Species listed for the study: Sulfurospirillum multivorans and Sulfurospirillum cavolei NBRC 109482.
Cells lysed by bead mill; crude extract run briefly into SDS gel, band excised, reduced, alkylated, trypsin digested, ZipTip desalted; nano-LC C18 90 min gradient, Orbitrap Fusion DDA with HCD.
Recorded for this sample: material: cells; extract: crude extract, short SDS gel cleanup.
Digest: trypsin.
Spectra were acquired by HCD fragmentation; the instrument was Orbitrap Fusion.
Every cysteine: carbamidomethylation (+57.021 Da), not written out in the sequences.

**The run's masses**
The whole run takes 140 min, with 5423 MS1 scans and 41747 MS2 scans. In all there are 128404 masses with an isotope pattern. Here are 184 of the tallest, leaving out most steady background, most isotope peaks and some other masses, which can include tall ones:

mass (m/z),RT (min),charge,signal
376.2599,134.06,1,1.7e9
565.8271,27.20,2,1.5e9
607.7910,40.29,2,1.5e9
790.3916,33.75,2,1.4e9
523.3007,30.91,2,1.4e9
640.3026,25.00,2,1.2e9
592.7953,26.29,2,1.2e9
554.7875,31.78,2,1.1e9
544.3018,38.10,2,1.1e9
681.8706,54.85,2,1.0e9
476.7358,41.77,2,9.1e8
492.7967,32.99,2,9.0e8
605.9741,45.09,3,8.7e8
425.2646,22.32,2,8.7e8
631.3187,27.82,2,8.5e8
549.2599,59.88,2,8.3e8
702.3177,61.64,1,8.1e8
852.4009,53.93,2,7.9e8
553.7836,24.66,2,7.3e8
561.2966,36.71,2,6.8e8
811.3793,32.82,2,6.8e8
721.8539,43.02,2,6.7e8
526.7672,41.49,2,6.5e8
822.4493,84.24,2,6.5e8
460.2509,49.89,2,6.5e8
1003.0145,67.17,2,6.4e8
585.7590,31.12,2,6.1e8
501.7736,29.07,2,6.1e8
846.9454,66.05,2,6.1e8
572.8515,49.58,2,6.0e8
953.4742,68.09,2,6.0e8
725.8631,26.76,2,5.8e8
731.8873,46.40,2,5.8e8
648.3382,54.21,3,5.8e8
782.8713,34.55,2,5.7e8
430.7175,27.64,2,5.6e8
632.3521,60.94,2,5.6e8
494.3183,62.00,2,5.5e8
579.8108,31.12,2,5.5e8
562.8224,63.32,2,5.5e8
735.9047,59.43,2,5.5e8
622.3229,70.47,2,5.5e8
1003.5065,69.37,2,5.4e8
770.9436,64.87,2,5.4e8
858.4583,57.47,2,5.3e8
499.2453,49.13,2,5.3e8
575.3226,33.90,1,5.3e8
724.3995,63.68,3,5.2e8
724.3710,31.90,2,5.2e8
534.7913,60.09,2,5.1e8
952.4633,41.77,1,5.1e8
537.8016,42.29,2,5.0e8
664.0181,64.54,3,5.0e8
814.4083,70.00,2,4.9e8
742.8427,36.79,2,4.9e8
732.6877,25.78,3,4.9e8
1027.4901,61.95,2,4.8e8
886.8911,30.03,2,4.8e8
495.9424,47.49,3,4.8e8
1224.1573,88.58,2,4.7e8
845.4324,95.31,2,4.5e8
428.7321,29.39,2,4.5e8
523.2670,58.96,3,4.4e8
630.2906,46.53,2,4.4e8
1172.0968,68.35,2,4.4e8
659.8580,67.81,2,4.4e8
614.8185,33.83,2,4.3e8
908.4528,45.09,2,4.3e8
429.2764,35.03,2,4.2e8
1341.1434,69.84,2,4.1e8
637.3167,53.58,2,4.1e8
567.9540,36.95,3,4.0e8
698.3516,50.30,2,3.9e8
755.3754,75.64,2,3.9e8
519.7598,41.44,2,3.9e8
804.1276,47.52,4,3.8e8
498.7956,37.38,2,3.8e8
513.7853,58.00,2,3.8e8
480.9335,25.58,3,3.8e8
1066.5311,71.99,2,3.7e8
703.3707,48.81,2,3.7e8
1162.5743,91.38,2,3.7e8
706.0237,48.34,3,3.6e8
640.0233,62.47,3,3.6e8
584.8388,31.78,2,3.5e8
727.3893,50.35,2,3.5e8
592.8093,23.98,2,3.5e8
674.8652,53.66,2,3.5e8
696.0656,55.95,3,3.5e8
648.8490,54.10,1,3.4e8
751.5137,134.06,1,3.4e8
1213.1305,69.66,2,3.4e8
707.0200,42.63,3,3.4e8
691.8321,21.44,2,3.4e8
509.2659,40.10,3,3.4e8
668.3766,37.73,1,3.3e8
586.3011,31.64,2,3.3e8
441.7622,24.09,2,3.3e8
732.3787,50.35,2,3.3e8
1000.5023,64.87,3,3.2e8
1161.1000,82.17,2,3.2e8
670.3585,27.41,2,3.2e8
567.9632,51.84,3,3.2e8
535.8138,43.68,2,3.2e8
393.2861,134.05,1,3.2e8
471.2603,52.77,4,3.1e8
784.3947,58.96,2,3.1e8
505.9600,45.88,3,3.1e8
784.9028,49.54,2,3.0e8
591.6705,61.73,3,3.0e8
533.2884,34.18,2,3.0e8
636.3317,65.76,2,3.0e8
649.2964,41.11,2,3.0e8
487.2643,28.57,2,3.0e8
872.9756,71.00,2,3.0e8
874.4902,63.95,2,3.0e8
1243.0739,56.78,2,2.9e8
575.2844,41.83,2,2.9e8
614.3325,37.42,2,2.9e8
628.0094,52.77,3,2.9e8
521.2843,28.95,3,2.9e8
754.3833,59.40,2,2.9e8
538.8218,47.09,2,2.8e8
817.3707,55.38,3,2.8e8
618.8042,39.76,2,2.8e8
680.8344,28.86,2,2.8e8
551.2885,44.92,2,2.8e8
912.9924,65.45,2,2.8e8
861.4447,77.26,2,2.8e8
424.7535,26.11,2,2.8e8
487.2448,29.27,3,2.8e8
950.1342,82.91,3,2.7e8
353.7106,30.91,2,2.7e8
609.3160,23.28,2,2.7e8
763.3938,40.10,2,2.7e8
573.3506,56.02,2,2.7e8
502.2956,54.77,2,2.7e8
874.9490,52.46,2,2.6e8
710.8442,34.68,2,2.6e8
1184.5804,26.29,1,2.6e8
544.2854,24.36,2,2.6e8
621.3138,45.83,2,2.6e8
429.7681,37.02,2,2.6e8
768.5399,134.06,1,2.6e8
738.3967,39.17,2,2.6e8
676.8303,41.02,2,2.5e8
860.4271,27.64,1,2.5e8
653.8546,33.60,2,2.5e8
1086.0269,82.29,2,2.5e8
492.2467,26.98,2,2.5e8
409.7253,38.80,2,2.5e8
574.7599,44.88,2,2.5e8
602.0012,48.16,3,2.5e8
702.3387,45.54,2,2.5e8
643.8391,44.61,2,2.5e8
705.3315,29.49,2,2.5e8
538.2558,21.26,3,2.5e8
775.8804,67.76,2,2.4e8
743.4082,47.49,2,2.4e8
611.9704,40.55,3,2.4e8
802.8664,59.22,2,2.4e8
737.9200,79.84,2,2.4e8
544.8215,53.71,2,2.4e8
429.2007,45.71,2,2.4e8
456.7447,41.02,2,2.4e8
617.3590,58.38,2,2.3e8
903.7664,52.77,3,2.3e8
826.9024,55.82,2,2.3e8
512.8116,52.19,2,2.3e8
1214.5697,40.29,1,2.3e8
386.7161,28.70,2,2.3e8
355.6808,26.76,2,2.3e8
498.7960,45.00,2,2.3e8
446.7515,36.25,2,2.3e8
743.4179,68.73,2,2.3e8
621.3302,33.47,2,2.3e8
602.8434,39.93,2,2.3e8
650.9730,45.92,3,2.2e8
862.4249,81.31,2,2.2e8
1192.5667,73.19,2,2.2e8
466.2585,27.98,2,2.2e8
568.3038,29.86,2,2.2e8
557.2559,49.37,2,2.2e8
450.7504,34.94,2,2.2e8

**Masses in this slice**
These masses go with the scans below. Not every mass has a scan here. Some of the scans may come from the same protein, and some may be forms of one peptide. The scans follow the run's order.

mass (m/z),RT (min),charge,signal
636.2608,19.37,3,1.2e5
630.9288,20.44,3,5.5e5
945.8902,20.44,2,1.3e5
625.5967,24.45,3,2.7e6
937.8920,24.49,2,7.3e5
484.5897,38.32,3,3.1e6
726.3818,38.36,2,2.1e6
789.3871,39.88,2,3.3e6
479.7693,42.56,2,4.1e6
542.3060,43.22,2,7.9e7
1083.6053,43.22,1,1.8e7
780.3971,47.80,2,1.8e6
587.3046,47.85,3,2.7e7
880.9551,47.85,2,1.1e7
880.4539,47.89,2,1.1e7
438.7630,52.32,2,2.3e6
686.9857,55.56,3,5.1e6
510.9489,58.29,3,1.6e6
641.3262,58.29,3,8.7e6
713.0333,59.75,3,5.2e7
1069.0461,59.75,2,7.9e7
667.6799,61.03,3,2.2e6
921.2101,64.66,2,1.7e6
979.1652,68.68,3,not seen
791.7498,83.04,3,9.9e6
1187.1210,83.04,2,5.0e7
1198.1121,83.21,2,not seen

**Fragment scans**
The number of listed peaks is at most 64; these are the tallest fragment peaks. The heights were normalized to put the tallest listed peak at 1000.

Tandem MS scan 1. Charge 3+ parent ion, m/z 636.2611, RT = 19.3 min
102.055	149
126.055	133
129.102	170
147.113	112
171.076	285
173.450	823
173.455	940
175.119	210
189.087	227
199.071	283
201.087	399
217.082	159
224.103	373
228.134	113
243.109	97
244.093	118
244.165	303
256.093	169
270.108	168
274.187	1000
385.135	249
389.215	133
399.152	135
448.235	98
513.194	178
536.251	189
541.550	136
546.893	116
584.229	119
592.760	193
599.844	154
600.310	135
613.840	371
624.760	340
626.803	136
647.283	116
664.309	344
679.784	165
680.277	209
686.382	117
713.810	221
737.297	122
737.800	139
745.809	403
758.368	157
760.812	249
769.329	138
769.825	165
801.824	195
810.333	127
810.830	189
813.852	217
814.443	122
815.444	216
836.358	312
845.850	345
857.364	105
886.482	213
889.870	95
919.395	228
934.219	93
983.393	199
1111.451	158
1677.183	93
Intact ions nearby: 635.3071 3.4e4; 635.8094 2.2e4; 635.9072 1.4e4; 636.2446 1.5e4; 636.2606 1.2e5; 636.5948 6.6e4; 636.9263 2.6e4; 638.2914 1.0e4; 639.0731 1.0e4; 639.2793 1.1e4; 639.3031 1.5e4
Assignment: ESAENQHQM(ox)GDQM(ox)DVR
Estimated confidence: confident
Other possibilities: none
Peak labels: y2+ at 274.187, y12++ at 745.809, int. AE at 201.087, y14++ at 845.850, y5+ at 664.309, y10++ at 624.760, y7+ at 836.358, b2-H2O+ at 199.071, y8-CH4SO+ at 919.395, a2+ at 189.087, y12-CH4SO++ at 713.810, y14-CH4SO++ at 813.852, y1+ at 175.119, y11-NH3++ at 680.277, y8+ at 983.393, y13-NH3++ at 801.824, y10-CH4SO++ at 592.760, y13++ 13C at 810.830, y4+ at 536.251, b5-H2O+ at 513.194, b3-H2O+ at 270.108, y11-H2O++ at 679.784, b2+ at 217.082, y9+ at 1111.451, a1+ at 102.055, y12-NH3++ 13C at 737.800, y5-CH4SO+ at 600.310, b4-H2O+ at 399.152, y3+ at 389.215, y13++ at 810.333, y12-NH3++ at 737.297, int. EN at 244.093, y5-NH3+ at 647.283, int. NQ at 243.109

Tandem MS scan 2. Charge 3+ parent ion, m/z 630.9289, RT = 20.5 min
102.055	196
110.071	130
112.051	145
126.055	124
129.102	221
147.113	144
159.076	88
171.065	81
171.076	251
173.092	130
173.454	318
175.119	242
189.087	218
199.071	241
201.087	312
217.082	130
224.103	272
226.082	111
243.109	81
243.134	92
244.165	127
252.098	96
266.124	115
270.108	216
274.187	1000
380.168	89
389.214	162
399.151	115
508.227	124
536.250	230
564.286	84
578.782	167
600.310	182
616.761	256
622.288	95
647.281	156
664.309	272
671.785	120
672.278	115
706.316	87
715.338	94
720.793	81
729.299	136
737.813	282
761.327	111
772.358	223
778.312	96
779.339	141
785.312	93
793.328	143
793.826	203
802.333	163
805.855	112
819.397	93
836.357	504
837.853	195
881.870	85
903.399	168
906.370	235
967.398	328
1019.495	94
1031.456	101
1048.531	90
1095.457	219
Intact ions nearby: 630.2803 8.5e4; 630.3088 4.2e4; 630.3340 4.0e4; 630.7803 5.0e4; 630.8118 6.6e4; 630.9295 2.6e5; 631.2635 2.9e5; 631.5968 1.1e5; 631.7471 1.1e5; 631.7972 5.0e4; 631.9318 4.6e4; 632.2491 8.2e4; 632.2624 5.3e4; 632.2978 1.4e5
Compared with scan 1, this peptide measures about 16.00 Da lighter. The peaks in common include that scan's b2+, y1+, y2+, y3+, y4+, y5+ and y7+. Shifted by that mass, divided by the ion's charge: that scan's y8+ to 967.398, y9+ to 1095.457, y10++ to 616.761, y12++ to 737.813, y13++ to 802.333.
Assignment: ESAENQHQMGDQM(ox)DVR
Estimated confidence: confident
Other possibilities: none
Peak labels: y2+ at 274.187, y7+ at 836.357, y8+ at 967.398, int. AE at 201.087, y12++ at 737.813, y5+ at 664.309, y10++ at 616.761, y1+ at 175.119, b2-H2O+ at 199.071, b8-H2O+ at 906.370, y4+ at 536.250, y7-CH4SO+ at 772.358, y9+ at 1095.457, a2+ at 189.087, b3-H2O+ at 270.108, y13-NH3++ at 793.826, a1+ at 102.055, y14++ at 837.853, y5-CH4SO+ at 600.310, y8-CH4SO+ at 903.399, y13++ at 802.333, y3+ at 389.214, y5-NH3+ at 647.281, y13-H2O++ at 793.328, y6+ at 779.339, y12-NH3++ at 729.299, H immonium at 110.071, int. AE-CO at 173.092, b2+ at 217.082, int. NQHQ at 508.227, y11-H2O++ at 671.785, int. QH at 266.124, b4-H2O+ at 399.151, y11-NH3++ at 672.278, y14-CH4SO++ at 805.855, y6-H2O+ at 761.327, y9-CH4SO+ at 1031.456, b7-H2O+ at 778.312, y6-CH4SO+ at 715.338, int. NQH at 380.168, int. SA at 159.076, int. NQ at 243.109

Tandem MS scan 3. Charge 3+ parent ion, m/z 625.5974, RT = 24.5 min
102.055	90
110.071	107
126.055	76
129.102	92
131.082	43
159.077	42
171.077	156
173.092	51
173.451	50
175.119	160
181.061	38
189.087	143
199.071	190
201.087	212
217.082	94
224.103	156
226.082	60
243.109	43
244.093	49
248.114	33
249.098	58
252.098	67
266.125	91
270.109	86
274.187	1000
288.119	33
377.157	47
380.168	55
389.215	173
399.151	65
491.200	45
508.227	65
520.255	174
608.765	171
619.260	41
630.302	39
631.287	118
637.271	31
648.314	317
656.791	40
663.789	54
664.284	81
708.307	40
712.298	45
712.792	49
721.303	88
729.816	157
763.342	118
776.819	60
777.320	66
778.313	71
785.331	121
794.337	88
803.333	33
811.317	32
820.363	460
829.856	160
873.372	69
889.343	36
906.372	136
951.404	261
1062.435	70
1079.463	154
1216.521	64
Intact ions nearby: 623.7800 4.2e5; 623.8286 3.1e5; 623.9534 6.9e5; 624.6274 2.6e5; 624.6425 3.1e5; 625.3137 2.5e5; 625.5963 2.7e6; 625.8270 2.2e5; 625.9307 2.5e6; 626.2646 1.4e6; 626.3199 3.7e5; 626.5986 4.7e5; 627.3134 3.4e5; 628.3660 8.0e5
Relative to scan 2, this peptide measures about 15.99 Da lighter. The peaks in common include scan 2's b2+, y1+, y2+ and y3+. Shifted by that mass: that scan's y4+ to 520.255, y5+ to 648.314, y6+ to 763.342, y7+ to 820.363, y8+ to 951.404.
Assignment: ESAENQHQMGDQMDVR
Estimated confidence: confident
Other possibilities: none
Peak labels: y2+ at 274.187, y7+ at 820.363, y5+ at 648.314, y8+ at 951.404, int. AE at 201.087, b2-H2O+ at 199.071, y4+ at 520.255, y3+ at 389.215, y10++ at 608.765, y1+ at 175.119, y14++ at 829.856, y12++ at 729.816, y9+ at 1079.463, a2+ at 189.087, b8-H2O+ at 906.372, y13-H2O++ at 785.331, y5-NH3+ at 631.287, y6+ at 763.342, H immonium at 110.071, b2+ at 217.082, int. QH at 266.125, a1+ at 102.055, y12-NH3++ at 721.303, y13++ at 794.337, b3-H2O+ at 270.109, y11-NH3++ at 664.284, b7-H2O+ at 778.313, y9-NH3+ at 1062.435, y15++ at 873.372, int. NQHQ at 508.227, b4-H2O+ at 399.151, y10+ at 1216.521, int. EN-H2O at 226.082, int. NQH at 380.168, y11-H2O++ at 663.789, int. AE-CO at 173.092, int. EN at 244.093, int. SA-CO at 131.082, int. NQ at 243.109, int. SA at 159.077, y5-H2O+ at 630.302, y7-NH3+ at 803.333, b3+ at 288.119

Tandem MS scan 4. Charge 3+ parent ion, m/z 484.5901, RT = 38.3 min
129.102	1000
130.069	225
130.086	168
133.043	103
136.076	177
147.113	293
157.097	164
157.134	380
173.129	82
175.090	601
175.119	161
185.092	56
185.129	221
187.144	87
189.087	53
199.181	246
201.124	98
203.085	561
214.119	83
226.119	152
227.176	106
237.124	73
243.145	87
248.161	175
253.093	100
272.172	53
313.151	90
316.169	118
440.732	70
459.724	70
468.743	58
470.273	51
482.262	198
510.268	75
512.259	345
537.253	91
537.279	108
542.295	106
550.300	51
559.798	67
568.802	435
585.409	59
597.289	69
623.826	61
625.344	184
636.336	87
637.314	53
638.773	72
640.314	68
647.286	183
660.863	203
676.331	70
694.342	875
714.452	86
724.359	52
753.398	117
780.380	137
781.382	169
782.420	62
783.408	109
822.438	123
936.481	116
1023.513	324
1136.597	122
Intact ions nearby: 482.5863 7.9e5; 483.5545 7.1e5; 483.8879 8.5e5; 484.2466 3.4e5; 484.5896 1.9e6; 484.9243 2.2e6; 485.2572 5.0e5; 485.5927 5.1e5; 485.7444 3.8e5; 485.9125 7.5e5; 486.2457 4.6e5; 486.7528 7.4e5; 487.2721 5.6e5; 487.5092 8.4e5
Assignment: MAILSNKPDSFTK
Estimated confidence: confident
Other possibilities: none
Peak labels: y1-H2O+ at 129.102, y6+ at 694.342, a2+ at 175.090, b2+ at 203.085, y10++ at 568.802, int. AI-CO at 157.134, y9++ at 512.259, y9+ at 1023.513, y1+ at 147.113, int. IL-CO at 199.181, int. AI at 185.129, y12++ at 660.863, y4+ at 482.262, y11++ at 625.344, y2+ at 248.161, y1-NH3+ at 130.086, y7+ at 822.438, y10+ at 1136.597, b3+ at 316.169, y8+ at 936.481, int. IL at 227.176, int. LS at 201.124, int. NK at 243.145, int. LS-CO at 173.129, y6-H2O+ at 676.331, y5+ at 597.289, y10-H2O++ at 559.798, y8++ at 468.743

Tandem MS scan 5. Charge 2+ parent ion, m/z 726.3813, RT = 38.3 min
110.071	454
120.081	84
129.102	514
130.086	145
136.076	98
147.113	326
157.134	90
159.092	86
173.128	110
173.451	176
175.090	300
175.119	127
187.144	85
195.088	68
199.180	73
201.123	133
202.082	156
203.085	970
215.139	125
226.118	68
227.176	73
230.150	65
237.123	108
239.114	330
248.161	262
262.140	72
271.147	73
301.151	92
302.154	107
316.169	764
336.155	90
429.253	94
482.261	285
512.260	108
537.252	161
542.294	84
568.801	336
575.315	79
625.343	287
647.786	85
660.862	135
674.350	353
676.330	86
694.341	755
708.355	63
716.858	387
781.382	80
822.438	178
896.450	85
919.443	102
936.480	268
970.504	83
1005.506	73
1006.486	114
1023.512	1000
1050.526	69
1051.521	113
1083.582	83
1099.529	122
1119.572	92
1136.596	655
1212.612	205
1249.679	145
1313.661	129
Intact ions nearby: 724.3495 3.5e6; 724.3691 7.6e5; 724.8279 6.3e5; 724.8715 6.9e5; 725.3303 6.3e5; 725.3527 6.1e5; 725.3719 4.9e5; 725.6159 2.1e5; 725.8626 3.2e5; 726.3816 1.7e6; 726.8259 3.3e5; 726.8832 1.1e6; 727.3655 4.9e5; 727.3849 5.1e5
The same neutral mass as scan 4, at another charge and at about the same time. The peaks in common include that scan's y7+, y8+, y9+, y9++, y10+, y10++, y11++ and y12++.
Assignment: MAILSNKPDSFTK
Estimated confidence: confident
Other possibilities: none
Peak labels: y9+ at 1023.512, b2+ at 203.085, b3+ at 316.169, y6+ at 694.341, y10+ at 1136.596, y1-H2O+ at 129.102, y10++ at 568.801, y1+ at 147.113, a2+ at 175.090, y11++ at 625.343, y4+ at 482.261, y8+ at 936.480, y2+ at 248.161, y7+ at 822.438, int. SN at 202.082, y11+ at 1249.679, y1-NH3+ at 130.086, y12++ at 660.862, int. LS at 201.123, y9-NH3+ at 1006.486, int. LS-CO at 173.128, y9++ at 512.260, b4+ at 429.253, y10-NH3+ at 1119.572, int. SFT at 336.155, y6-H2O+ at 676.330, F immonium at 120.081, b9+ at 970.504, int. IL-CO at 199.180, y9-H2O+ at 1005.506, int. IL at 227.176, y2-H2O+ at 230.150

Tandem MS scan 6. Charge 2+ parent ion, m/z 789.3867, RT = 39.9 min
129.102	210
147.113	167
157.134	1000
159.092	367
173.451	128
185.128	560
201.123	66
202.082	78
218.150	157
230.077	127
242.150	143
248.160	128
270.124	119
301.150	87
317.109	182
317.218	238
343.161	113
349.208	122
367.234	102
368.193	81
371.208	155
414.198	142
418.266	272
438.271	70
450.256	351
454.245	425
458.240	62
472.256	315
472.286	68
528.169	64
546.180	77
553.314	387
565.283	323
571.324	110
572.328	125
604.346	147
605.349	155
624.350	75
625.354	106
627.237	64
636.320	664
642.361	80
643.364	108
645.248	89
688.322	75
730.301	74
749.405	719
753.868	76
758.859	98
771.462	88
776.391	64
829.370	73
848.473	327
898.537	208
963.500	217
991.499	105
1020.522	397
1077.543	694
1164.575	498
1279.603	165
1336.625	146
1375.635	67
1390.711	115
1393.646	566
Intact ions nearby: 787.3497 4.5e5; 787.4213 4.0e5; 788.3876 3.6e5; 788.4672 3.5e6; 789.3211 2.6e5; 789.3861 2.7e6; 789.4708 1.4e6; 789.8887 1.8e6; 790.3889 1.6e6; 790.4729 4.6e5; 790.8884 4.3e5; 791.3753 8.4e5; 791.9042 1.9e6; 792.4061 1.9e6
Assignment: ALGGDSGGDVLADTTTK
Estimated confidence: confident
Other possibilities: none
Peak labels: a2+ at 157.134, y7+ at 749.405, y11+ at 1077.543, y6+ at 636.320, y15+ at 1393.646, b2+ at 185.128, y12+ at 1164.575, y10+ at 1020.522, y4+ at 450.256, y8+ at 848.473, y5+ at 565.283, y9+ at 963.500, y1-H2O+ at 129.102, int. GGDS at 317.109, y1+ at 147.113, y13+ at 1279.603, y14+ at 1336.625, b3+ at 242.150, b5+ at 414.198, y2+ at 248.160, int. GGD at 230.077, y3+ at 349.208, int. LGGD at 343.161, int. SGG at 202.082, y16++ at 753.868, y15-H2O++ at 688.322, b9+ at 730.301, b10+ at 829.370, y15-H2O+ at 1375.635

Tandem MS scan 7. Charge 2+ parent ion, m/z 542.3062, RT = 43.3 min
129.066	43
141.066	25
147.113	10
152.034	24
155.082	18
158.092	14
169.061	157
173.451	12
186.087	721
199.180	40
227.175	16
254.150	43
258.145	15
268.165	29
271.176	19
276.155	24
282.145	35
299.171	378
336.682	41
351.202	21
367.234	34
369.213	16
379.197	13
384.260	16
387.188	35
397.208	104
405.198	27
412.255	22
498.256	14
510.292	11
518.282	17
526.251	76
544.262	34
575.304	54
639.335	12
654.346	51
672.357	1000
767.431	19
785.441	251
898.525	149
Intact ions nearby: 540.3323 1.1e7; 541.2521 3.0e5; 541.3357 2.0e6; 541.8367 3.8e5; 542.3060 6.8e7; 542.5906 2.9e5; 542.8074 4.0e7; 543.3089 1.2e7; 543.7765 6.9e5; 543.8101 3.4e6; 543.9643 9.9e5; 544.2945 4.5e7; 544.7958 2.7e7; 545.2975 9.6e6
Assignment: GQIIPGLEEK
Estimated confidence: confident
Other possibilities: none
Peak labels: y6+ at 672.357, b2+ at 186.087, b3+ at 299.171, y7+ at 785.441, b2-NH3+ at 169.061, y8+ at 898.525, int. PGLE at 397.208, int. PGLEE at 526.251, y5+ at 575.304, y6-H2O+ at 654.346, y6++ at 336.682, int. II-CO at 199.180, y3-H2O+ at 387.188, b3-NH3+ at 282.145, int. IPG at 268.165, y3+ at 405.198, y2+ at 276.155, b4+ at 412.255, a3+ at 271.176, y7-H2O+ at 767.431, int. PG at 155.082, y4+ at 518.282, a4+ at 384.260, int. II at 227.175, y2-H2O+ at 258.145, a2+ at 158.092, y1+ at 147.113

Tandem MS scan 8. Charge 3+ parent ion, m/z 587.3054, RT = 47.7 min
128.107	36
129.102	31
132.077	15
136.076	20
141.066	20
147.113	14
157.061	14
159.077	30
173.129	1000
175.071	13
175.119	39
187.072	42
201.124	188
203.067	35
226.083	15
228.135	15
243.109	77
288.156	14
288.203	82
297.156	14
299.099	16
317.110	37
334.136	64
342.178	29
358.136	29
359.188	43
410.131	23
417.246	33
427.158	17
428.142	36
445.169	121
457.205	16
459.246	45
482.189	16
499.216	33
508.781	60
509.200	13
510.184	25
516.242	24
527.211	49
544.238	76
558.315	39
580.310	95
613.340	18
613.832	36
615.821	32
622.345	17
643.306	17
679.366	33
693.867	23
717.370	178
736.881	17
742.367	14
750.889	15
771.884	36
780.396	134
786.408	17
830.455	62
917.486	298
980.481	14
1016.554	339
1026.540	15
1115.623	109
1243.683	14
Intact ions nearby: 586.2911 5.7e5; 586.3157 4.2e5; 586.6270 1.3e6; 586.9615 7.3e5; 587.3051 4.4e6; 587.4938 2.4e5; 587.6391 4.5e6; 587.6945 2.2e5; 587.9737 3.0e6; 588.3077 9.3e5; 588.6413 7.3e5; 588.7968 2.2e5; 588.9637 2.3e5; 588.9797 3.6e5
Assignment: SISDNQVVSIHYELR
Estimated confidence: confident
Other possibilities: none
Peak labels: a2+ at 173.129, y8+ at 1016.554, y7+ at 917.486, b2+ at 201.124, y5+ at 717.370, y13++ at 780.396, int. SDNQ at 445.169, y9+ at 1115.623, y4+ at 580.310, y2+ at 288.203, int. NQ at 243.109, y6+ at 830.455, y8++ at 508.781, y7++ at 459.246, y5++ at 359.188, y9++ at 558.315, y1+ at 175.119, int. SDN at 317.110, y10-NH3++ at 613.832, y13-NH3++ at 771.884, int. SD at 203.067, b5-H2O+ at 499.216, y11++ at 679.366, y3+ at 417.246, int. NQV at 342.178, int. DNQ at 358.136, Y immonium at 136.076, y10-H2O++ at 613.340, y10++ at 622.345, y12++ at 736.881, int. DNQV at 457.205, int. SDN-H2O at 299.099, int. QV at 228.135, b3+ at 288.156, y10+ at 1243.683, int. SD-CO at 175.071

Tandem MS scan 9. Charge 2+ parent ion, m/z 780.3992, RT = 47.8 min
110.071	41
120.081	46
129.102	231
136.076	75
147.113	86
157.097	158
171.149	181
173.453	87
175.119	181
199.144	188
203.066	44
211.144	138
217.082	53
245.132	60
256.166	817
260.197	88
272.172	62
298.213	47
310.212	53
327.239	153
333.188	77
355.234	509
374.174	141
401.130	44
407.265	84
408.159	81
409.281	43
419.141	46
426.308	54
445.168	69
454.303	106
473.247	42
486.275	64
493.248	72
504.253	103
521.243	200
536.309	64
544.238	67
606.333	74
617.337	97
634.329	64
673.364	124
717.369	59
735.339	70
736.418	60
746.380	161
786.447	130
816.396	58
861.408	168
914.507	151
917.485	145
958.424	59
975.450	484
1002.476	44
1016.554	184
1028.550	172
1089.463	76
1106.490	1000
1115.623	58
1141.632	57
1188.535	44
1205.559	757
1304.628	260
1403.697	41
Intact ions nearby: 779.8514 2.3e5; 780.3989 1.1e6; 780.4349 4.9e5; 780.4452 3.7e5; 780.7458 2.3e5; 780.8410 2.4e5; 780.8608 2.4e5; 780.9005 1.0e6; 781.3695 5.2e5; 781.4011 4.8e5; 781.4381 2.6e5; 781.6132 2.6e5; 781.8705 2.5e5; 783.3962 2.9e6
Relative to scan 8, this peptide measures about 200.11 Da lighter. The peaks in common include that scan's y1+, y5+, y7+, y8+ and y9+.
Assignment: SDNQVVSIHYELR
Estimated confidence: leaning
Other possibilities: none
Peak labels: y8+ at 1016.554, y1+ at 175.119, y7+ at 917.485, Y immonium at 136.076, b4+ at 445.168, b5+ at 544.238, y5+ at 717.369, y9+ at 1115.623, b2+ at 203.066, H immonium at 110.071

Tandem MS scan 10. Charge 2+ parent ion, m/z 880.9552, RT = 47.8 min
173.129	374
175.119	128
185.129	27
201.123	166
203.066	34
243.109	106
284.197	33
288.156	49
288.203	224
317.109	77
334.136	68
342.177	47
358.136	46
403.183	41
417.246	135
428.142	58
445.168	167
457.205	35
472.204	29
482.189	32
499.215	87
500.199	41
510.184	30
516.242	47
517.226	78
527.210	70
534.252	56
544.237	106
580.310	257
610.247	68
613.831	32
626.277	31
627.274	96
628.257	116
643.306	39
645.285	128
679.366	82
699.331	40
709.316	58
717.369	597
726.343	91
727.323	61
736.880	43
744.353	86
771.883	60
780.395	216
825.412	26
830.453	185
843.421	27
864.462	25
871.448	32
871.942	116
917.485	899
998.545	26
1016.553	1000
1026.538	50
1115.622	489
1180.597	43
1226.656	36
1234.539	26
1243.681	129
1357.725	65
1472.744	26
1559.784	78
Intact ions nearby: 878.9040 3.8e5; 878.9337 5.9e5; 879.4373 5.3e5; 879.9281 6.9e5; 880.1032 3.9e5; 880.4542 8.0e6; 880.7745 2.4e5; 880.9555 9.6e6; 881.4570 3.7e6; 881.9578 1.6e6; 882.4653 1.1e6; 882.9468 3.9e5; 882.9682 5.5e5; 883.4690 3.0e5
Assignment: SISDNQVVSIHYELR selected as M+1
Estimated confidence: confident
Other possibilities: none
Peak labels: y8+ at 1016.553, y7+ at 917.485, y5+ at 717.369, y9+ at 1115.622, a2+ at 173.129, y4+ at 580.310, y2+ at 288.203, y13++ at 780.395, y6+ at 830.453, int. SDNQ at 445.168, b2+ at 201.123, y3+ at 417.246, y10+ at 1243.681, y1+ at 175.119, b6+ at 645.285, prec-NH3++ at 871.942, b6-NH3+ at 628.257, int. NQ at 243.109, b6-H2O+ at 627.274, b7-H2O+ at 726.343, b5-H2O+ at 499.215, b7+ at 744.353, y11++ at 679.366, y13+ at 1559.784, b5+ at 517.226, int. SDN at 317.109, y11+ at 1357.725, b7-NH3+ at 727.323, y13-NH3++ at 771.883, b3+ at 288.156, int. NQV at 342.177, int. DNQ at 358.136, b11+ at 1180.597, y12++ at 736.880, b5-NH3+ at 500.199, b4+ at 403.183, y10-NH3+ at 1226.656, int. DNQV at 457.205, int. SD at 203.066, prec-H2O++ at 871.448, y10-NH3++ at 613.831, b8+ at 843.421, y12+ at 1472.744, b8-H2O+ at 825.412, y8-H2O+ at 998.545

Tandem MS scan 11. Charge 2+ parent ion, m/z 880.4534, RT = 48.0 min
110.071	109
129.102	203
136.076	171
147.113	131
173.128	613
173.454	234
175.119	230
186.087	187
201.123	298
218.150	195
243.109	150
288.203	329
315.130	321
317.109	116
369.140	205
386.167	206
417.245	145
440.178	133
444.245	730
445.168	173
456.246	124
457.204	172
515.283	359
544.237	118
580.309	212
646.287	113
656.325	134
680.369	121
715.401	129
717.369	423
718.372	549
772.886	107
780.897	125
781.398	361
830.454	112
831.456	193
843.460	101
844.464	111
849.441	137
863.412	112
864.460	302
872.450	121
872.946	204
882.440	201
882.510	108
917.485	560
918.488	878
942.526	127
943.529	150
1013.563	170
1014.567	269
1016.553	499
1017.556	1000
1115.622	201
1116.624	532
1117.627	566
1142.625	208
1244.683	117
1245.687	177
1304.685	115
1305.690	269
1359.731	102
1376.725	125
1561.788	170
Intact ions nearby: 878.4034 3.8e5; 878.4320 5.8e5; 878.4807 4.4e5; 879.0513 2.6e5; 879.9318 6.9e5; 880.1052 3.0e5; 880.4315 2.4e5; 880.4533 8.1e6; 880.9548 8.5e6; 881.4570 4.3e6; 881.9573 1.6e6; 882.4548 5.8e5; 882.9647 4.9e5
Same neutral mass as scan 8, in a different charge state and at about the same time. Shared peaks include that scan's y2+, y3+, y4+, y5+, y6+, y7+, y8+ and y9+.
Assignment: SISDNQVVSIHYELR
Estimated confidence: confident
Other possibilities: none
Peak labels: a2+ at 173.128, y7+ at 917.485, y8+ at 1016.553, y5+ at 717.369, y2+ at 288.203, b2+ at 201.123, y1+ at 175.119, y4+ at 580.309, y9+ at 1115.622, int. SDNQ at 445.168, int. DNQV at 457.204, Y immonium at 136.076, y3+ at 417.245, int. SDN at 317.109, y6+ at 830.454, H immonium at 110.071

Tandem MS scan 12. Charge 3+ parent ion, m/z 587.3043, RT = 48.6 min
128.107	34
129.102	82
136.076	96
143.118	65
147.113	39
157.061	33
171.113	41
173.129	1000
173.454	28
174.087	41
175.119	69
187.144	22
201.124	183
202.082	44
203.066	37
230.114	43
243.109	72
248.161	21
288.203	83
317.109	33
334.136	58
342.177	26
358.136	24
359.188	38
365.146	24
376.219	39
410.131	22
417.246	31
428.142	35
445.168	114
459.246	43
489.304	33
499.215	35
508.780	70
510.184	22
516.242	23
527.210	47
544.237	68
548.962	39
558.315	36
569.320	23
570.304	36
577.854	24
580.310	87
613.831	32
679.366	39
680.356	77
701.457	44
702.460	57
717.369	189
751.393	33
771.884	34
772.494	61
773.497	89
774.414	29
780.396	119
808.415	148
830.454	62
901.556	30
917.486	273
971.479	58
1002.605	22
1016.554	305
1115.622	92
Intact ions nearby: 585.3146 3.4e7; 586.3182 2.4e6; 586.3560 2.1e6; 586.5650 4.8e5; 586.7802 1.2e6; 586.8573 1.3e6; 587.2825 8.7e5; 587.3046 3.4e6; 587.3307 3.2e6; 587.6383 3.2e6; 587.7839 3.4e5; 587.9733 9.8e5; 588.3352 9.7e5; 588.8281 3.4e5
The same neutral mass as scan 11, in a different charge state. The peaks in common include that scan's y2+, y3+, y4+, y5+, y6+, y7+, y8+ and y9+.
Assignment: SISDNQVVSIHYELR
Estimated confidence: confident
Other possibilities: none
Peak labels: a2+ at 173.129, y8+ at 1016.554, y7+ at 917.486, y5+ at 717.369, b2+ at 201.124, y13++ at 780.396, int. SDNQ at 445.168, Y immonium at 136.076, y9+ at 1115.622, y4+ at 580.310, y2+ at 288.203, int. NQ at 243.109, y8++ at 508.780, y1+ at 175.119, y6+ at 830.454, y7++ at 459.246, y11++ at 679.366, y5++ at 359.188, int. SD at 203.066, y9++ at 558.315, b5-H2O+ at 499.215, y13-NH3++ at 771.884, int. SDN at 317.109, y10-NH3++ at 613.831, y3+ at 417.246, int. NQV at 342.177, int. DNQ at 358.136

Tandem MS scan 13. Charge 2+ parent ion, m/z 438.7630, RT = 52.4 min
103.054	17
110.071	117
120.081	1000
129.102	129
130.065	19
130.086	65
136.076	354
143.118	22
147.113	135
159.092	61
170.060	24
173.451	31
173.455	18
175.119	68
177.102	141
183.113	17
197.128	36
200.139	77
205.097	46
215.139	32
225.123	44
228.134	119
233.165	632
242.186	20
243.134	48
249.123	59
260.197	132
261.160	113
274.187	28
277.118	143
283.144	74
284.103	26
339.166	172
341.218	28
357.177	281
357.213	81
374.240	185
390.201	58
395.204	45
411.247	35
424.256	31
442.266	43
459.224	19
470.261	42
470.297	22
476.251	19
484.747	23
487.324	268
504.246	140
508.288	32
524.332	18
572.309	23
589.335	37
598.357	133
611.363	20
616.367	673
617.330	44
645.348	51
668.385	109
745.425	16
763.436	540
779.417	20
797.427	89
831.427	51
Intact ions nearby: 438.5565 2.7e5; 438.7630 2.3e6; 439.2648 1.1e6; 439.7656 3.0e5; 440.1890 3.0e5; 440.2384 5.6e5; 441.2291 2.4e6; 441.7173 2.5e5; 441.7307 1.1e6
Assignment: LFELNIK
Estimated confidence: confident
Other possibilities: none
Peak labels: F immonium at 120.081, y5+ at 616.367, a2+ at 233.165, y6+ at 763.436, int. ELN at 357.177, y4+ at 487.324, y3+ at 374.240, int. ELN-H2O at 339.166, int. FE at 277.118, int. FELN at 504.246, y1+ at 147.113, y5-H2O+ at 598.357, y2+ at 260.197, y1-H2O+ at 129.102, int. LN at 228.134, b2+ at 261.160, y3-NH3+ at 357.213, int. LN-CO at 200.139, y1-NH3+ at 130.086, int. FE-CO at 249.123, b3+ at 390.201, int. EL at 243.134, b5+ at 617.330, int. EL-H2O at 225.123, int. ELNI at 470.261, a5+ at 589.335, int. EL-CO at 215.139, int. LNI at 341.218, y4-NH3+ at 470.297, y2-H2O+ at 242.186, y6-H2O+ at 745.425

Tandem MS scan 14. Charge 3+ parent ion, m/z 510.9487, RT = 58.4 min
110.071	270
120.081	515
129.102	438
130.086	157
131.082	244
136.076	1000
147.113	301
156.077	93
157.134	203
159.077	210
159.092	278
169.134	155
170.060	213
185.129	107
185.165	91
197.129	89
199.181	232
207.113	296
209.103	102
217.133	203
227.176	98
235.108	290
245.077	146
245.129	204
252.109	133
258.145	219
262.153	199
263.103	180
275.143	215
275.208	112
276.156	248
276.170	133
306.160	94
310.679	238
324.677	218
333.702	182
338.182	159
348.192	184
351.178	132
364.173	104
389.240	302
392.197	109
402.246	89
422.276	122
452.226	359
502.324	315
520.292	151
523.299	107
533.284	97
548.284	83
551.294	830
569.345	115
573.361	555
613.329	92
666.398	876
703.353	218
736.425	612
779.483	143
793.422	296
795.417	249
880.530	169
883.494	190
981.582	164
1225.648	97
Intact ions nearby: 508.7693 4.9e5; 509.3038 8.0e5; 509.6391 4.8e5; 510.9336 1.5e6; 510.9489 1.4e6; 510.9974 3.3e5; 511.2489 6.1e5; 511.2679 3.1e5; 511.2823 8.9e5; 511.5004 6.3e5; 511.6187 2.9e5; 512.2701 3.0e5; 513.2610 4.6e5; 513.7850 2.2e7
Assignment: TVHNVPFYALIEK
Estimated confidence: confident
Other possibilities: none
Peak labels: Y immonium at 136.076, b5+ at 551.294, y6+ at 736.425, y5+ at 573.361, F immonium at 120.081, y1-H2O+ at 129.102, b4+ at 452.226, y4+ at 502.324, y3+ at 389.240, y1+ at 147.113, int. YA-CO at 207.113, int. YA at 235.108, H immonium at 110.071, b7+ at 795.417, y2+ at 276.156, int. LI-CO at 199.181, y2-H2O+ at 258.145, b6++ at 324.677, int. PF at 245.129, int. PF-CO at 217.133, int. AL-CO at 157.134, y7+ at 883.494, int. YAL at 348.192, b3+ at 338.182, y1-NH3+ at 130.086, int. VP-CO at 169.134, int. HN at 252.109, int. VHN at 351.178, a5+ at 523.299, int. AL at 185.129, int. LI at 227.176, b5-H2O+ at 533.284, int. VP at 197.129
Probable second peptide in the scan: ASFDETTLPFFKK (3+), giving b2+ at 159.077, y2+ at 275.208, y3+ at 422.276, y4+ at 569.345, y5+ at 666.398, y6+ at 779.483, y7+ at 880.530, y8+ at 981.582, y10+ at 1225.648

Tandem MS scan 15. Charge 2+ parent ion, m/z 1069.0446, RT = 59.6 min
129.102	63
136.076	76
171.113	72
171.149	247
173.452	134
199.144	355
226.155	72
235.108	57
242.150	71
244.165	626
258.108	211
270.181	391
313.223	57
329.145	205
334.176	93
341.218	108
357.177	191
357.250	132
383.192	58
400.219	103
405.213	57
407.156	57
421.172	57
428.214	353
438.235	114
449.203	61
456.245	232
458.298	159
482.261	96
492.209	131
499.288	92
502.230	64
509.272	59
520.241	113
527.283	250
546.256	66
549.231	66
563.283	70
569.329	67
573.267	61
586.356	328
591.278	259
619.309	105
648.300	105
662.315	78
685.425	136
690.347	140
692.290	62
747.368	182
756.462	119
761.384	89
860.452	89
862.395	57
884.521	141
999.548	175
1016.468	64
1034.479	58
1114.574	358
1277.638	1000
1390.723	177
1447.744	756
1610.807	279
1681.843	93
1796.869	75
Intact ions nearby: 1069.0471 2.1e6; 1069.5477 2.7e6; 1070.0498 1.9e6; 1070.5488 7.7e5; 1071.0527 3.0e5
Assignment: VVAADAYGIYDDQAVQTLPK
Estimated confidence: confident
Other possibilities: none
Peak labels: y11+ at 1277.638, y13+ at 1447.744, y2+ at 244.165, b3+ at 270.181, y10+ at 1114.574, b2+ at 199.144, y5+ at 586.356, y14+ at 1610.807, b6+ at 527.283, a2+ at 171.149, b5+ at 456.245, int. AAD at 258.108, int. AADA at 329.145, int. VAAD at 357.177, b8+ at 747.368, y12+ at 1390.723, y9+ at 999.548, y4+ at 458.298, y8+ at 884.521, b7+ at 690.347, y6+ at 685.425, y3+ at 357.250, y7+ at 756.462, b5-H2O+ at 438.235, b4+ at 341.218, int. AVQT at 400.219, y15+ at 1681.843, int. YGI at 334.176, a6+ at 499.288, b9+ at 860.452, Y immonium at 136.076, y16+ at 1796.869, y2-H2O+ at 226.155, int. VA at 171.113, int. VAA at 242.150, y5-NH3+ at 569.329, y1-H2O+ at 129.102, int. GIYD at 449.203, b6-H2O+ at 509.272, int. ADAY at 421.172, int. AYGI at 405.213, a4+ at 313.223, int. AY at 235.108, int. DAYG at 407.156

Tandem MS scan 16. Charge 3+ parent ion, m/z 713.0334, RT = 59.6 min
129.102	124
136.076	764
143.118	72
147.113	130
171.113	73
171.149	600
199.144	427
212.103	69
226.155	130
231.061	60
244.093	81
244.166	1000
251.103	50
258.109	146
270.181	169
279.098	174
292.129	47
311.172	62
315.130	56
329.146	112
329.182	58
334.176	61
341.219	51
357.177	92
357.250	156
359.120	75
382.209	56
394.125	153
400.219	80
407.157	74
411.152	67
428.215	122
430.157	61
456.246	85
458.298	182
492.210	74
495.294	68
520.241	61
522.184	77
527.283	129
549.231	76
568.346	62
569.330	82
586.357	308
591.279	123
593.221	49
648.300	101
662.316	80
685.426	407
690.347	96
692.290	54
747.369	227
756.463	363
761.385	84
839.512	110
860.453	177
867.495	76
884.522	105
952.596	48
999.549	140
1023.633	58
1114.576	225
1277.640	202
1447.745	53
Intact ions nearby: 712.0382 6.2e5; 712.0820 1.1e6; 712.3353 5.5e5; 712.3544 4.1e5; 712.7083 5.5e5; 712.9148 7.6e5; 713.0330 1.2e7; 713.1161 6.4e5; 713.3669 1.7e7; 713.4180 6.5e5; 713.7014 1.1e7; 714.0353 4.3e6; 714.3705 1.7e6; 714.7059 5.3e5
The same neutral mass as scan 15, in a different charge state and at about the same time. The peaks in common include that scan's y5+, y6+, y7+, y8+, y9+, y10+, y11+ and y13+.
Assignment: VVAADAYGIYDDQAVQTLPK
Estimated confidence: confident
Other possibilities: none
Peak labels: y2+ at 244.166, Y immonium at 136.076, a2+ at 171.149, b2+ at 199.144, y6+ at 685.426, y7+ at 756.463, y5+ at 586.357, b8+ at 747.369, y10+ at 1114.576, y11+ at 1277.640, y4+ at 458.298, b9+ at 860.453, int. YD at 279.098, b3+ at 270.181, y3+ at 357.250, int. YDD at 394.125, int. AAD at 258.109, y9+ at 999.549, y1+ at 147.113, y2-H2O+ at 226.155, b6+ at 527.283, y1-H2O+ at 129.102, int. AADA at 329.146, y8+ at 884.522, b7+ at 690.347, int. VAAD at 357.177, b5+ at 456.246, y5-NH3+ at 569.330, int. DQ at 244.093, int. AVQT at 400.219, int. YDDQ at 522.184, y8-NH3+ at 867.495, int. DDQ at 359.120, int. DAYG at 407.157, int. VA at 171.113, int. VA-CO at 143.118, y5-H2O+ at 568.346, int. VQT-H2O at 311.172, int. DDQA at 430.157, int. YGI at 334.176, int. DD at 231.061, int. VQT at 329.182, int. DQA at 315.130, y13+ at 1447.745, b4+ at 341.219, int. YD-CO at 251.103, int. AYG at 292.129

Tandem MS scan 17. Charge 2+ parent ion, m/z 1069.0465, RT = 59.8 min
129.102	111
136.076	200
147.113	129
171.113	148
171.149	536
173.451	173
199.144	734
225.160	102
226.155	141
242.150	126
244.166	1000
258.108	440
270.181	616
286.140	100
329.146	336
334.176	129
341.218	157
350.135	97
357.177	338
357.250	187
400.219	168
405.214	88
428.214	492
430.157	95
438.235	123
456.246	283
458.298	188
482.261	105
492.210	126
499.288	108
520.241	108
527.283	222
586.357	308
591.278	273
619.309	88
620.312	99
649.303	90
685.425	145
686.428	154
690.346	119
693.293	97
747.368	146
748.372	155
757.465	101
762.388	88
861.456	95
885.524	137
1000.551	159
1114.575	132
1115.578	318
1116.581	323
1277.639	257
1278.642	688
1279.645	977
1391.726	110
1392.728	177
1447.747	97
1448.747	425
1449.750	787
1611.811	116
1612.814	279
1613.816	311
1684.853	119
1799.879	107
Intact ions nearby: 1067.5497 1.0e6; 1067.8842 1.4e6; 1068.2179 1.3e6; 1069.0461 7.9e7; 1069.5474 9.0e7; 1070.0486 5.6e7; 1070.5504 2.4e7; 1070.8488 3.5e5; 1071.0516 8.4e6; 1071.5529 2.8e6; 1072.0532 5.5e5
The same neutral mass as scan 16, in a different charge state and at about the same time. Recurring here: that scan's y2+, y3+, y4+, y5+, y6+, y10+, y11+ and y13+.
Assignment: VVAADAYGIYDDQAVQTLPK
Estimated confidence: confident
Other possibilities: none
Peak labels: y2+ at 244.166, b2+ at 199.144, b3+ at 270.181, a2+ at 171.149, int. AAD at 258.108, int. VAAD at 357.177, int. AADA at 329.146, y5+ at 586.357, b5+ at 456.246, y11+ at 1277.639, b6+ at 527.283, Y immonium at 136.076, y4+ at 458.298, y3+ at 357.250, int. AVQT at 400.219, b4+ at 341.218, b8+ at 747.368, y6+ at 685.425, y2-H2O+ at 226.155, y10+ at 1114.575, y1+ at 147.113, int. YGI at 334.176, int. VAA at 242.150, b5-H2O+ at 438.235, b7+ at 690.346, y1-H2O+ at 129.102, a6+ at 499.288, y13+ at 1447.747, int. DAY at 350.135, int. DDQA at 430.157, int. AYGI at 405.214

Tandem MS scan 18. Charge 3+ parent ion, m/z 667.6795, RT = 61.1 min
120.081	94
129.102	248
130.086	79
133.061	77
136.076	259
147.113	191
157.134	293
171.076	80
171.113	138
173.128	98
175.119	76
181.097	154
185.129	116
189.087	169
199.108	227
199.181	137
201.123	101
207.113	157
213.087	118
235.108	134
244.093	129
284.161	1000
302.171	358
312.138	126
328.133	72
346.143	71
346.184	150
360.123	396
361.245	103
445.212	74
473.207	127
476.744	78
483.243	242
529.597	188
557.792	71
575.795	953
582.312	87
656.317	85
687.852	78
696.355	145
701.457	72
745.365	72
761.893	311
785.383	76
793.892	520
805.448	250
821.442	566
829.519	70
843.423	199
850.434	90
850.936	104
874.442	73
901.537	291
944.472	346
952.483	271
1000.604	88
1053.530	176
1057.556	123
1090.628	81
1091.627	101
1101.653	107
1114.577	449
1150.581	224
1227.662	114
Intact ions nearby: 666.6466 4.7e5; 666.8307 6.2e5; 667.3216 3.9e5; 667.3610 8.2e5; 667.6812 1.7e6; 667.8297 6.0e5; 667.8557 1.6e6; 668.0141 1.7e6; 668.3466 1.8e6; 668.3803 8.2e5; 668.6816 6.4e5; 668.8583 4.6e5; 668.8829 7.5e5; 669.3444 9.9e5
Assignment: unknown

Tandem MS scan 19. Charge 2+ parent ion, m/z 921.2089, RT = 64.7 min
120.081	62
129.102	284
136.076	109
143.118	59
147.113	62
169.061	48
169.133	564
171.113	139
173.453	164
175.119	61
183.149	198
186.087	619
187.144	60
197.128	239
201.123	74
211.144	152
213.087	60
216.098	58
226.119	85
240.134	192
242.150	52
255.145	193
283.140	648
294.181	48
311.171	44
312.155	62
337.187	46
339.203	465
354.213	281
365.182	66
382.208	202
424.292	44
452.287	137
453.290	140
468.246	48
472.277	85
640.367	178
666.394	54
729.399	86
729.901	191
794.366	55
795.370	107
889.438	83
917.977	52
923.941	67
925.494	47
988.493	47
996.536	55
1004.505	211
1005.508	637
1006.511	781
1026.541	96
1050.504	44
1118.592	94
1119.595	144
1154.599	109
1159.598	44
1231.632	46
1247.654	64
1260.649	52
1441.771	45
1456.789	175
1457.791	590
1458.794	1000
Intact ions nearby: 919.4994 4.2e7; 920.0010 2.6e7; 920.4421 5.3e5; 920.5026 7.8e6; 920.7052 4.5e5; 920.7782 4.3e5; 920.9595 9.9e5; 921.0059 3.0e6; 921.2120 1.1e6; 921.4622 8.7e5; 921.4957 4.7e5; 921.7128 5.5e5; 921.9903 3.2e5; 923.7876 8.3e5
Assignment: unknown

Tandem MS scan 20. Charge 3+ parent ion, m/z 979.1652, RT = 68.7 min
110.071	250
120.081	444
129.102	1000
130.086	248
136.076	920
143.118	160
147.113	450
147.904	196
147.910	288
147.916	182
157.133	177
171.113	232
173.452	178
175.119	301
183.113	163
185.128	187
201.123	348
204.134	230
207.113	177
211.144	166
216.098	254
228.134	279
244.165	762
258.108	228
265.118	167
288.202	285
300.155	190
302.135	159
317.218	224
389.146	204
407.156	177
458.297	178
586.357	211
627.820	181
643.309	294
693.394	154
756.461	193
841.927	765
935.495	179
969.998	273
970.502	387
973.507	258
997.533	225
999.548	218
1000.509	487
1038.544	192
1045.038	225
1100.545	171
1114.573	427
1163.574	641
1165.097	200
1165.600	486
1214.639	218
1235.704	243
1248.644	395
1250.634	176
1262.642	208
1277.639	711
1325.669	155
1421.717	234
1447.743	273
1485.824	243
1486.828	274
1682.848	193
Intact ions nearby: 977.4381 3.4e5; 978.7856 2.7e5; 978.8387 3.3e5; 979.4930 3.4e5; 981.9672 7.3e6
Against scan 17, this peptide measures about 798.40 Da heavier. The peaks in common include that scan's y1+, y2+, y4+, y5+, y10+, y11+ and y13+. Shifted by that mass: scan 17's b2+ to 997.533 (b10+ here), b6+ to 1325.669 (b14+ here).
Assignment: AGENADIKVVAADAYGIYDDQAVQTLPK
Estimated confidence: fairly confident
Other possibilities: none
Peak labels: y1-H2O+ at 129.102, Y immonium at 136.076, y2+ at 244.165, y11+ at 1277.639, y1+ at 147.113, y10+ at 1114.573, y13+ at 1447.743, y1-NH3+ at 130.086, b3+ at 258.108, b10+ at 997.533, y9+ at 999.548, y5+ at 586.357, y7+ at 756.461, int. ADI at 300.155, b13++ at 627.820, y4+ at 458.297, int. DAYG at 407.156, b14+ at 1325.669

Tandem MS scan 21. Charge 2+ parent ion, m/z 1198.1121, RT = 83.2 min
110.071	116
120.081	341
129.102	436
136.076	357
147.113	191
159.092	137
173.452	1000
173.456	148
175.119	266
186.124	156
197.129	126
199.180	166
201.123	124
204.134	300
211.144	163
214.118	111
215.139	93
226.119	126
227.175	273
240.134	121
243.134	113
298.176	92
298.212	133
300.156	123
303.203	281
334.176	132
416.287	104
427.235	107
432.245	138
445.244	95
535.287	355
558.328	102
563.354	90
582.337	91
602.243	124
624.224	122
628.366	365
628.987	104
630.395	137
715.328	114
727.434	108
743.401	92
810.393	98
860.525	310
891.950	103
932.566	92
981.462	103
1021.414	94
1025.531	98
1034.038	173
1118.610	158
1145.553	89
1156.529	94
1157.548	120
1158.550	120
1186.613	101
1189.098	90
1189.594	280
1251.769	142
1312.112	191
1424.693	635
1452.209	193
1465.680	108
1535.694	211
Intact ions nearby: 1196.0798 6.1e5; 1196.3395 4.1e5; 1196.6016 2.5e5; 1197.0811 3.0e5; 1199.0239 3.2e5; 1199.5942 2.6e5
Assignment: NVDSGEILDSNINAAPLSFIVGK with a sodium ion in place of a proton (+21.982 Da) (unlocalised)
Estimated confidence: tentative
Other possibilities: none
Peak labels: y1-H2O+ at 129.102, F immonium at 120.081, y8+ at 860.525, y2+ at 204.134, y3+ at 303.203, prec-NH3++ at 1189.594, b15+ at 1535.694, y1+ at 147.113, y20++ at 1034.038, a2+ at 186.124, b6+ at 602.243, int. GEI at 300.156, int. AAP at 240.134, b7+ at 715.328, b2+ at 214.118, y4+ at 416.287, int. PLSFI at 558.328, y20-NH3++ at 1025.531, b8-H2O+ at 810.393, int. PLSF at 445.244, int. PLS at 298.176, prec-H2O++ at 1189.098, y5+ at 563.354

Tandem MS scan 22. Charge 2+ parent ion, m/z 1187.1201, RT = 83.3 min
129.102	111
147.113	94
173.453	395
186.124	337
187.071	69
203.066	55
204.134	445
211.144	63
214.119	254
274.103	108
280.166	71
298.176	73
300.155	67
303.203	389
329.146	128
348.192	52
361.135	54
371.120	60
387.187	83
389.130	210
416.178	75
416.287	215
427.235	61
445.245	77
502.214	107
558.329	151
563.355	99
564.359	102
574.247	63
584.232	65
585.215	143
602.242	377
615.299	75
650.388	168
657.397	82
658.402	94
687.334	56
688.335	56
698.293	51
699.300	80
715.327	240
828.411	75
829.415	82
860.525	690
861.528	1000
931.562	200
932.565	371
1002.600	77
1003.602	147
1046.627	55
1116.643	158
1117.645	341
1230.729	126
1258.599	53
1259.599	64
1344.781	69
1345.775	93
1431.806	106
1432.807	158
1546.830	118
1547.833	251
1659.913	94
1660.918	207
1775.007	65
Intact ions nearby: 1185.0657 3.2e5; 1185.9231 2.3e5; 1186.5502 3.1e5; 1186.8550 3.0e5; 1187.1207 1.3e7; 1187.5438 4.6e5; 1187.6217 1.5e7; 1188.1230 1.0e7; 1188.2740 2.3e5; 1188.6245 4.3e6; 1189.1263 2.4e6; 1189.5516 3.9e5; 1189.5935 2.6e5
Assignment: NVDSGEILDSNINAAPLSFIVGK
Estimated confidence: confident
Other possibilities: none
Peak labels: y8+ at 860.525, y2+ at 204.134, y3+ at 303.203, b6+ at 602.242, a2+ at 186.124, b2+ at 214.119, b7+ at 715.327, y4+ at 416.287, int. DSGE at 389.130, y9+ at 931.562, y6+ at 650.388, y11+ at 1116.643, int. PLSFI at 558.329, b6-NH3+ at 585.215, b3+ at 329.146, y1-H2O+ at 129.102, int. SGE at 274.103, y5+ at 563.355, y1+ at 147.113, int. SGEI at 387.187, int. PLSFIV at 657.397, int. PLSF at 445.245, y10+ at 1002.600, b8+ at 828.411, b4+ at 416.178, int. PLS at 298.176, int. PLS-H2O at 280.166, int. GE at 187.071, int. GEI at 300.155, b6-H2O+ at 584.232, int. PL at 211.144, a6+ at 574.247, a7+ at 687.334, int. DS at 203.066, int. LSF at 348.192, b7-NH3+ at 698.293

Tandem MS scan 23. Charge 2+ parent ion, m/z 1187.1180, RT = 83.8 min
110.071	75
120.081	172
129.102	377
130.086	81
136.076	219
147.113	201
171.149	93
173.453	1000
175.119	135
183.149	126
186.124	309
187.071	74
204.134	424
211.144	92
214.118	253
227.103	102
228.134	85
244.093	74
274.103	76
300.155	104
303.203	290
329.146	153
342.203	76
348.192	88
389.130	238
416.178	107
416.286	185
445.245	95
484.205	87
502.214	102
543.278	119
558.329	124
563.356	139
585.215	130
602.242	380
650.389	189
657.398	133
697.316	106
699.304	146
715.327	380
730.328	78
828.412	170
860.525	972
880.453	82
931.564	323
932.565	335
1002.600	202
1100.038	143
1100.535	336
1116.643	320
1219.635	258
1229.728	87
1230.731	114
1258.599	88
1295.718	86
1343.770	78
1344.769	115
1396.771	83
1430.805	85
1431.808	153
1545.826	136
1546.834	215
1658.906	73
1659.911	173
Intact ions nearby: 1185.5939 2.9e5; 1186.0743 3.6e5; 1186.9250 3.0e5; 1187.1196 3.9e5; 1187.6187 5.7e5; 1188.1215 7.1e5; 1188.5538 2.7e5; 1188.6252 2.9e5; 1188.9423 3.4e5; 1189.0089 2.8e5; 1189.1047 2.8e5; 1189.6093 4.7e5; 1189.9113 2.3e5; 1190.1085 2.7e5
The same precursor as scan 22. Shared peaks include that scan's y3+, y4+, y5+, y6+, y8+, y9+, y10+ and y11+.
Assignment: NVDSGEILDSNINAAPLSFIVGK
Estimated confidence: confident
Other possibilities: none
Peak labels: y8+ at 860.525, y2+ at 204.134, b6+ at 602.242, b7+ at 715.327, y1-H2O+ at 129.102, y9+ 13C at 932.565, y9+ at 931.564, y11+ at 1116.643, a2+ at 186.124, y3+ at 303.203, b2+ at 214.118, int. DSGE at 389.130, y15+ 13C at 1546.834, y10+ at 1002.600, y1+ at 147.113, y6+ at 650.389, y4+ at 416.286, F immonium at 120.081, b8+ at 828.412, b3+ at 329.146, y5+ at 563.356, y15+ at 1545.826, int. PLSFIV at 657.398, b6-NH3+ at 585.215, int. PL-CO at 183.149, int. PLSFI at 558.329, y13+ 13C at 1344.769, y12+ 13C at 1230.731, b4+ at 416.178, b7-H2O+ at 697.316, int. GEI at 300.155, int. PLSF at 445.245, int. PL at 211.144, int. LSF at 348.192, y12+ at 1229.728, y14+ at 1430.805, int. NI at 228.134, y1-NH3+ at 130.086, y13+ at 1343.770, int. SGE at 274.103, int. ILD at 342.203, int. GE at 187.071, y16+ at 1658.906

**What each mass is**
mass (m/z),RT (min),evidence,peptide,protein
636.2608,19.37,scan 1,ESAENQHQM(ox)GDQM(ox)DVR,Lipoprotein (A0AA86E269)
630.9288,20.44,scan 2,ESAENQHQMGDQM(ox)DVR,Lipoprotein (A0AA86E269)
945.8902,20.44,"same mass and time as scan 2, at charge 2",ESAENQHQMGDQM(ox)DVR,Lipoprotein (A0AA86E269)
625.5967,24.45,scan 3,ESAENQHQMGDQMDVR,Lipoprotein (A0AA86E269)
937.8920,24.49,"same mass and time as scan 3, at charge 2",ESAENQHQMGDQMDVR,Lipoprotein (A0AA86E269)
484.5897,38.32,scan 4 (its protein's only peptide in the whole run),MAILSNKPDSFTK,gph2 (rests on one peptide)
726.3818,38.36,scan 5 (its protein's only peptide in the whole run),MAILSNKPDSFTK,gph2 (rests on one peptide)
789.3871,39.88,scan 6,ALGGDSGGDVLADTTTK,Lipoprotein (A0AA86E269)
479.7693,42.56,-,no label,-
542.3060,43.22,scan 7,GQIIPGLEEK,slyD
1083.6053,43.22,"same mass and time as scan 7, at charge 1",GQIIPGLEEK,slyD
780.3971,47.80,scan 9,SDNQVVSIHYELR (uncertain),"slyD, if the peptide is right"
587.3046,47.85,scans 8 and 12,SISDNQVVSIHYELR,slyD
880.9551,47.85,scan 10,SISDNQVVSIHYELR selected as M+1,slyD
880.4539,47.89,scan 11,SISDNQVVSIHYELR,slyD
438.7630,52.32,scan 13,LFELNIK,Lipoprotein (A0AA86E269)
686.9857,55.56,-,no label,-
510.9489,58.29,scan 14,TVHNVPFYALIEK,Lipoprotein (A0AA86E269)
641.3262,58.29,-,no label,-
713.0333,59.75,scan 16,VVAADAYGIYDDQAVQTLPK,slyD
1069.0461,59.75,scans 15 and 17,VVAADAYGIYDDQAVQTLPK,slyD
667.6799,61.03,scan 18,no label,-
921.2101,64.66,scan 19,no label,-
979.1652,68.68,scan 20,AGENADIKVVAADAYGIYDDQAVQTLPK,slyD
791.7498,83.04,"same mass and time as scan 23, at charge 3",NVDSGEILDSNINAAPLSFIVGK,slyD
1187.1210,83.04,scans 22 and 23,NVDSGEILDSNINAAPLSFIVGK,slyD
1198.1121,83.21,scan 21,NVDSGEILDSNINAAPLSFIVGK with a sodium ion in place of a proton (+21.982 Da) (unlocalised) (only a guess),"slyD, if the peptide is right"

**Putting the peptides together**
- Scans 1, 2, 3, 6, 13 and 14: 4 peptides of Lipoprotein (SMUL_1246, A0AA86E269). These scans cover residues 28-43, 75-91, 141-153 and 243-249 of its 331 residues.
- Scans 7, 8, 10, 11, 12, 15, 16, 17, 20, 22 and 23: 5 peptides of Peptidyl-prolyl cis-trans isomerase (slyD, A0AA86AK25). These scans cover residues 2-49 and 55-82 of its 208 residues. Scans 9 and 21 may belong here too.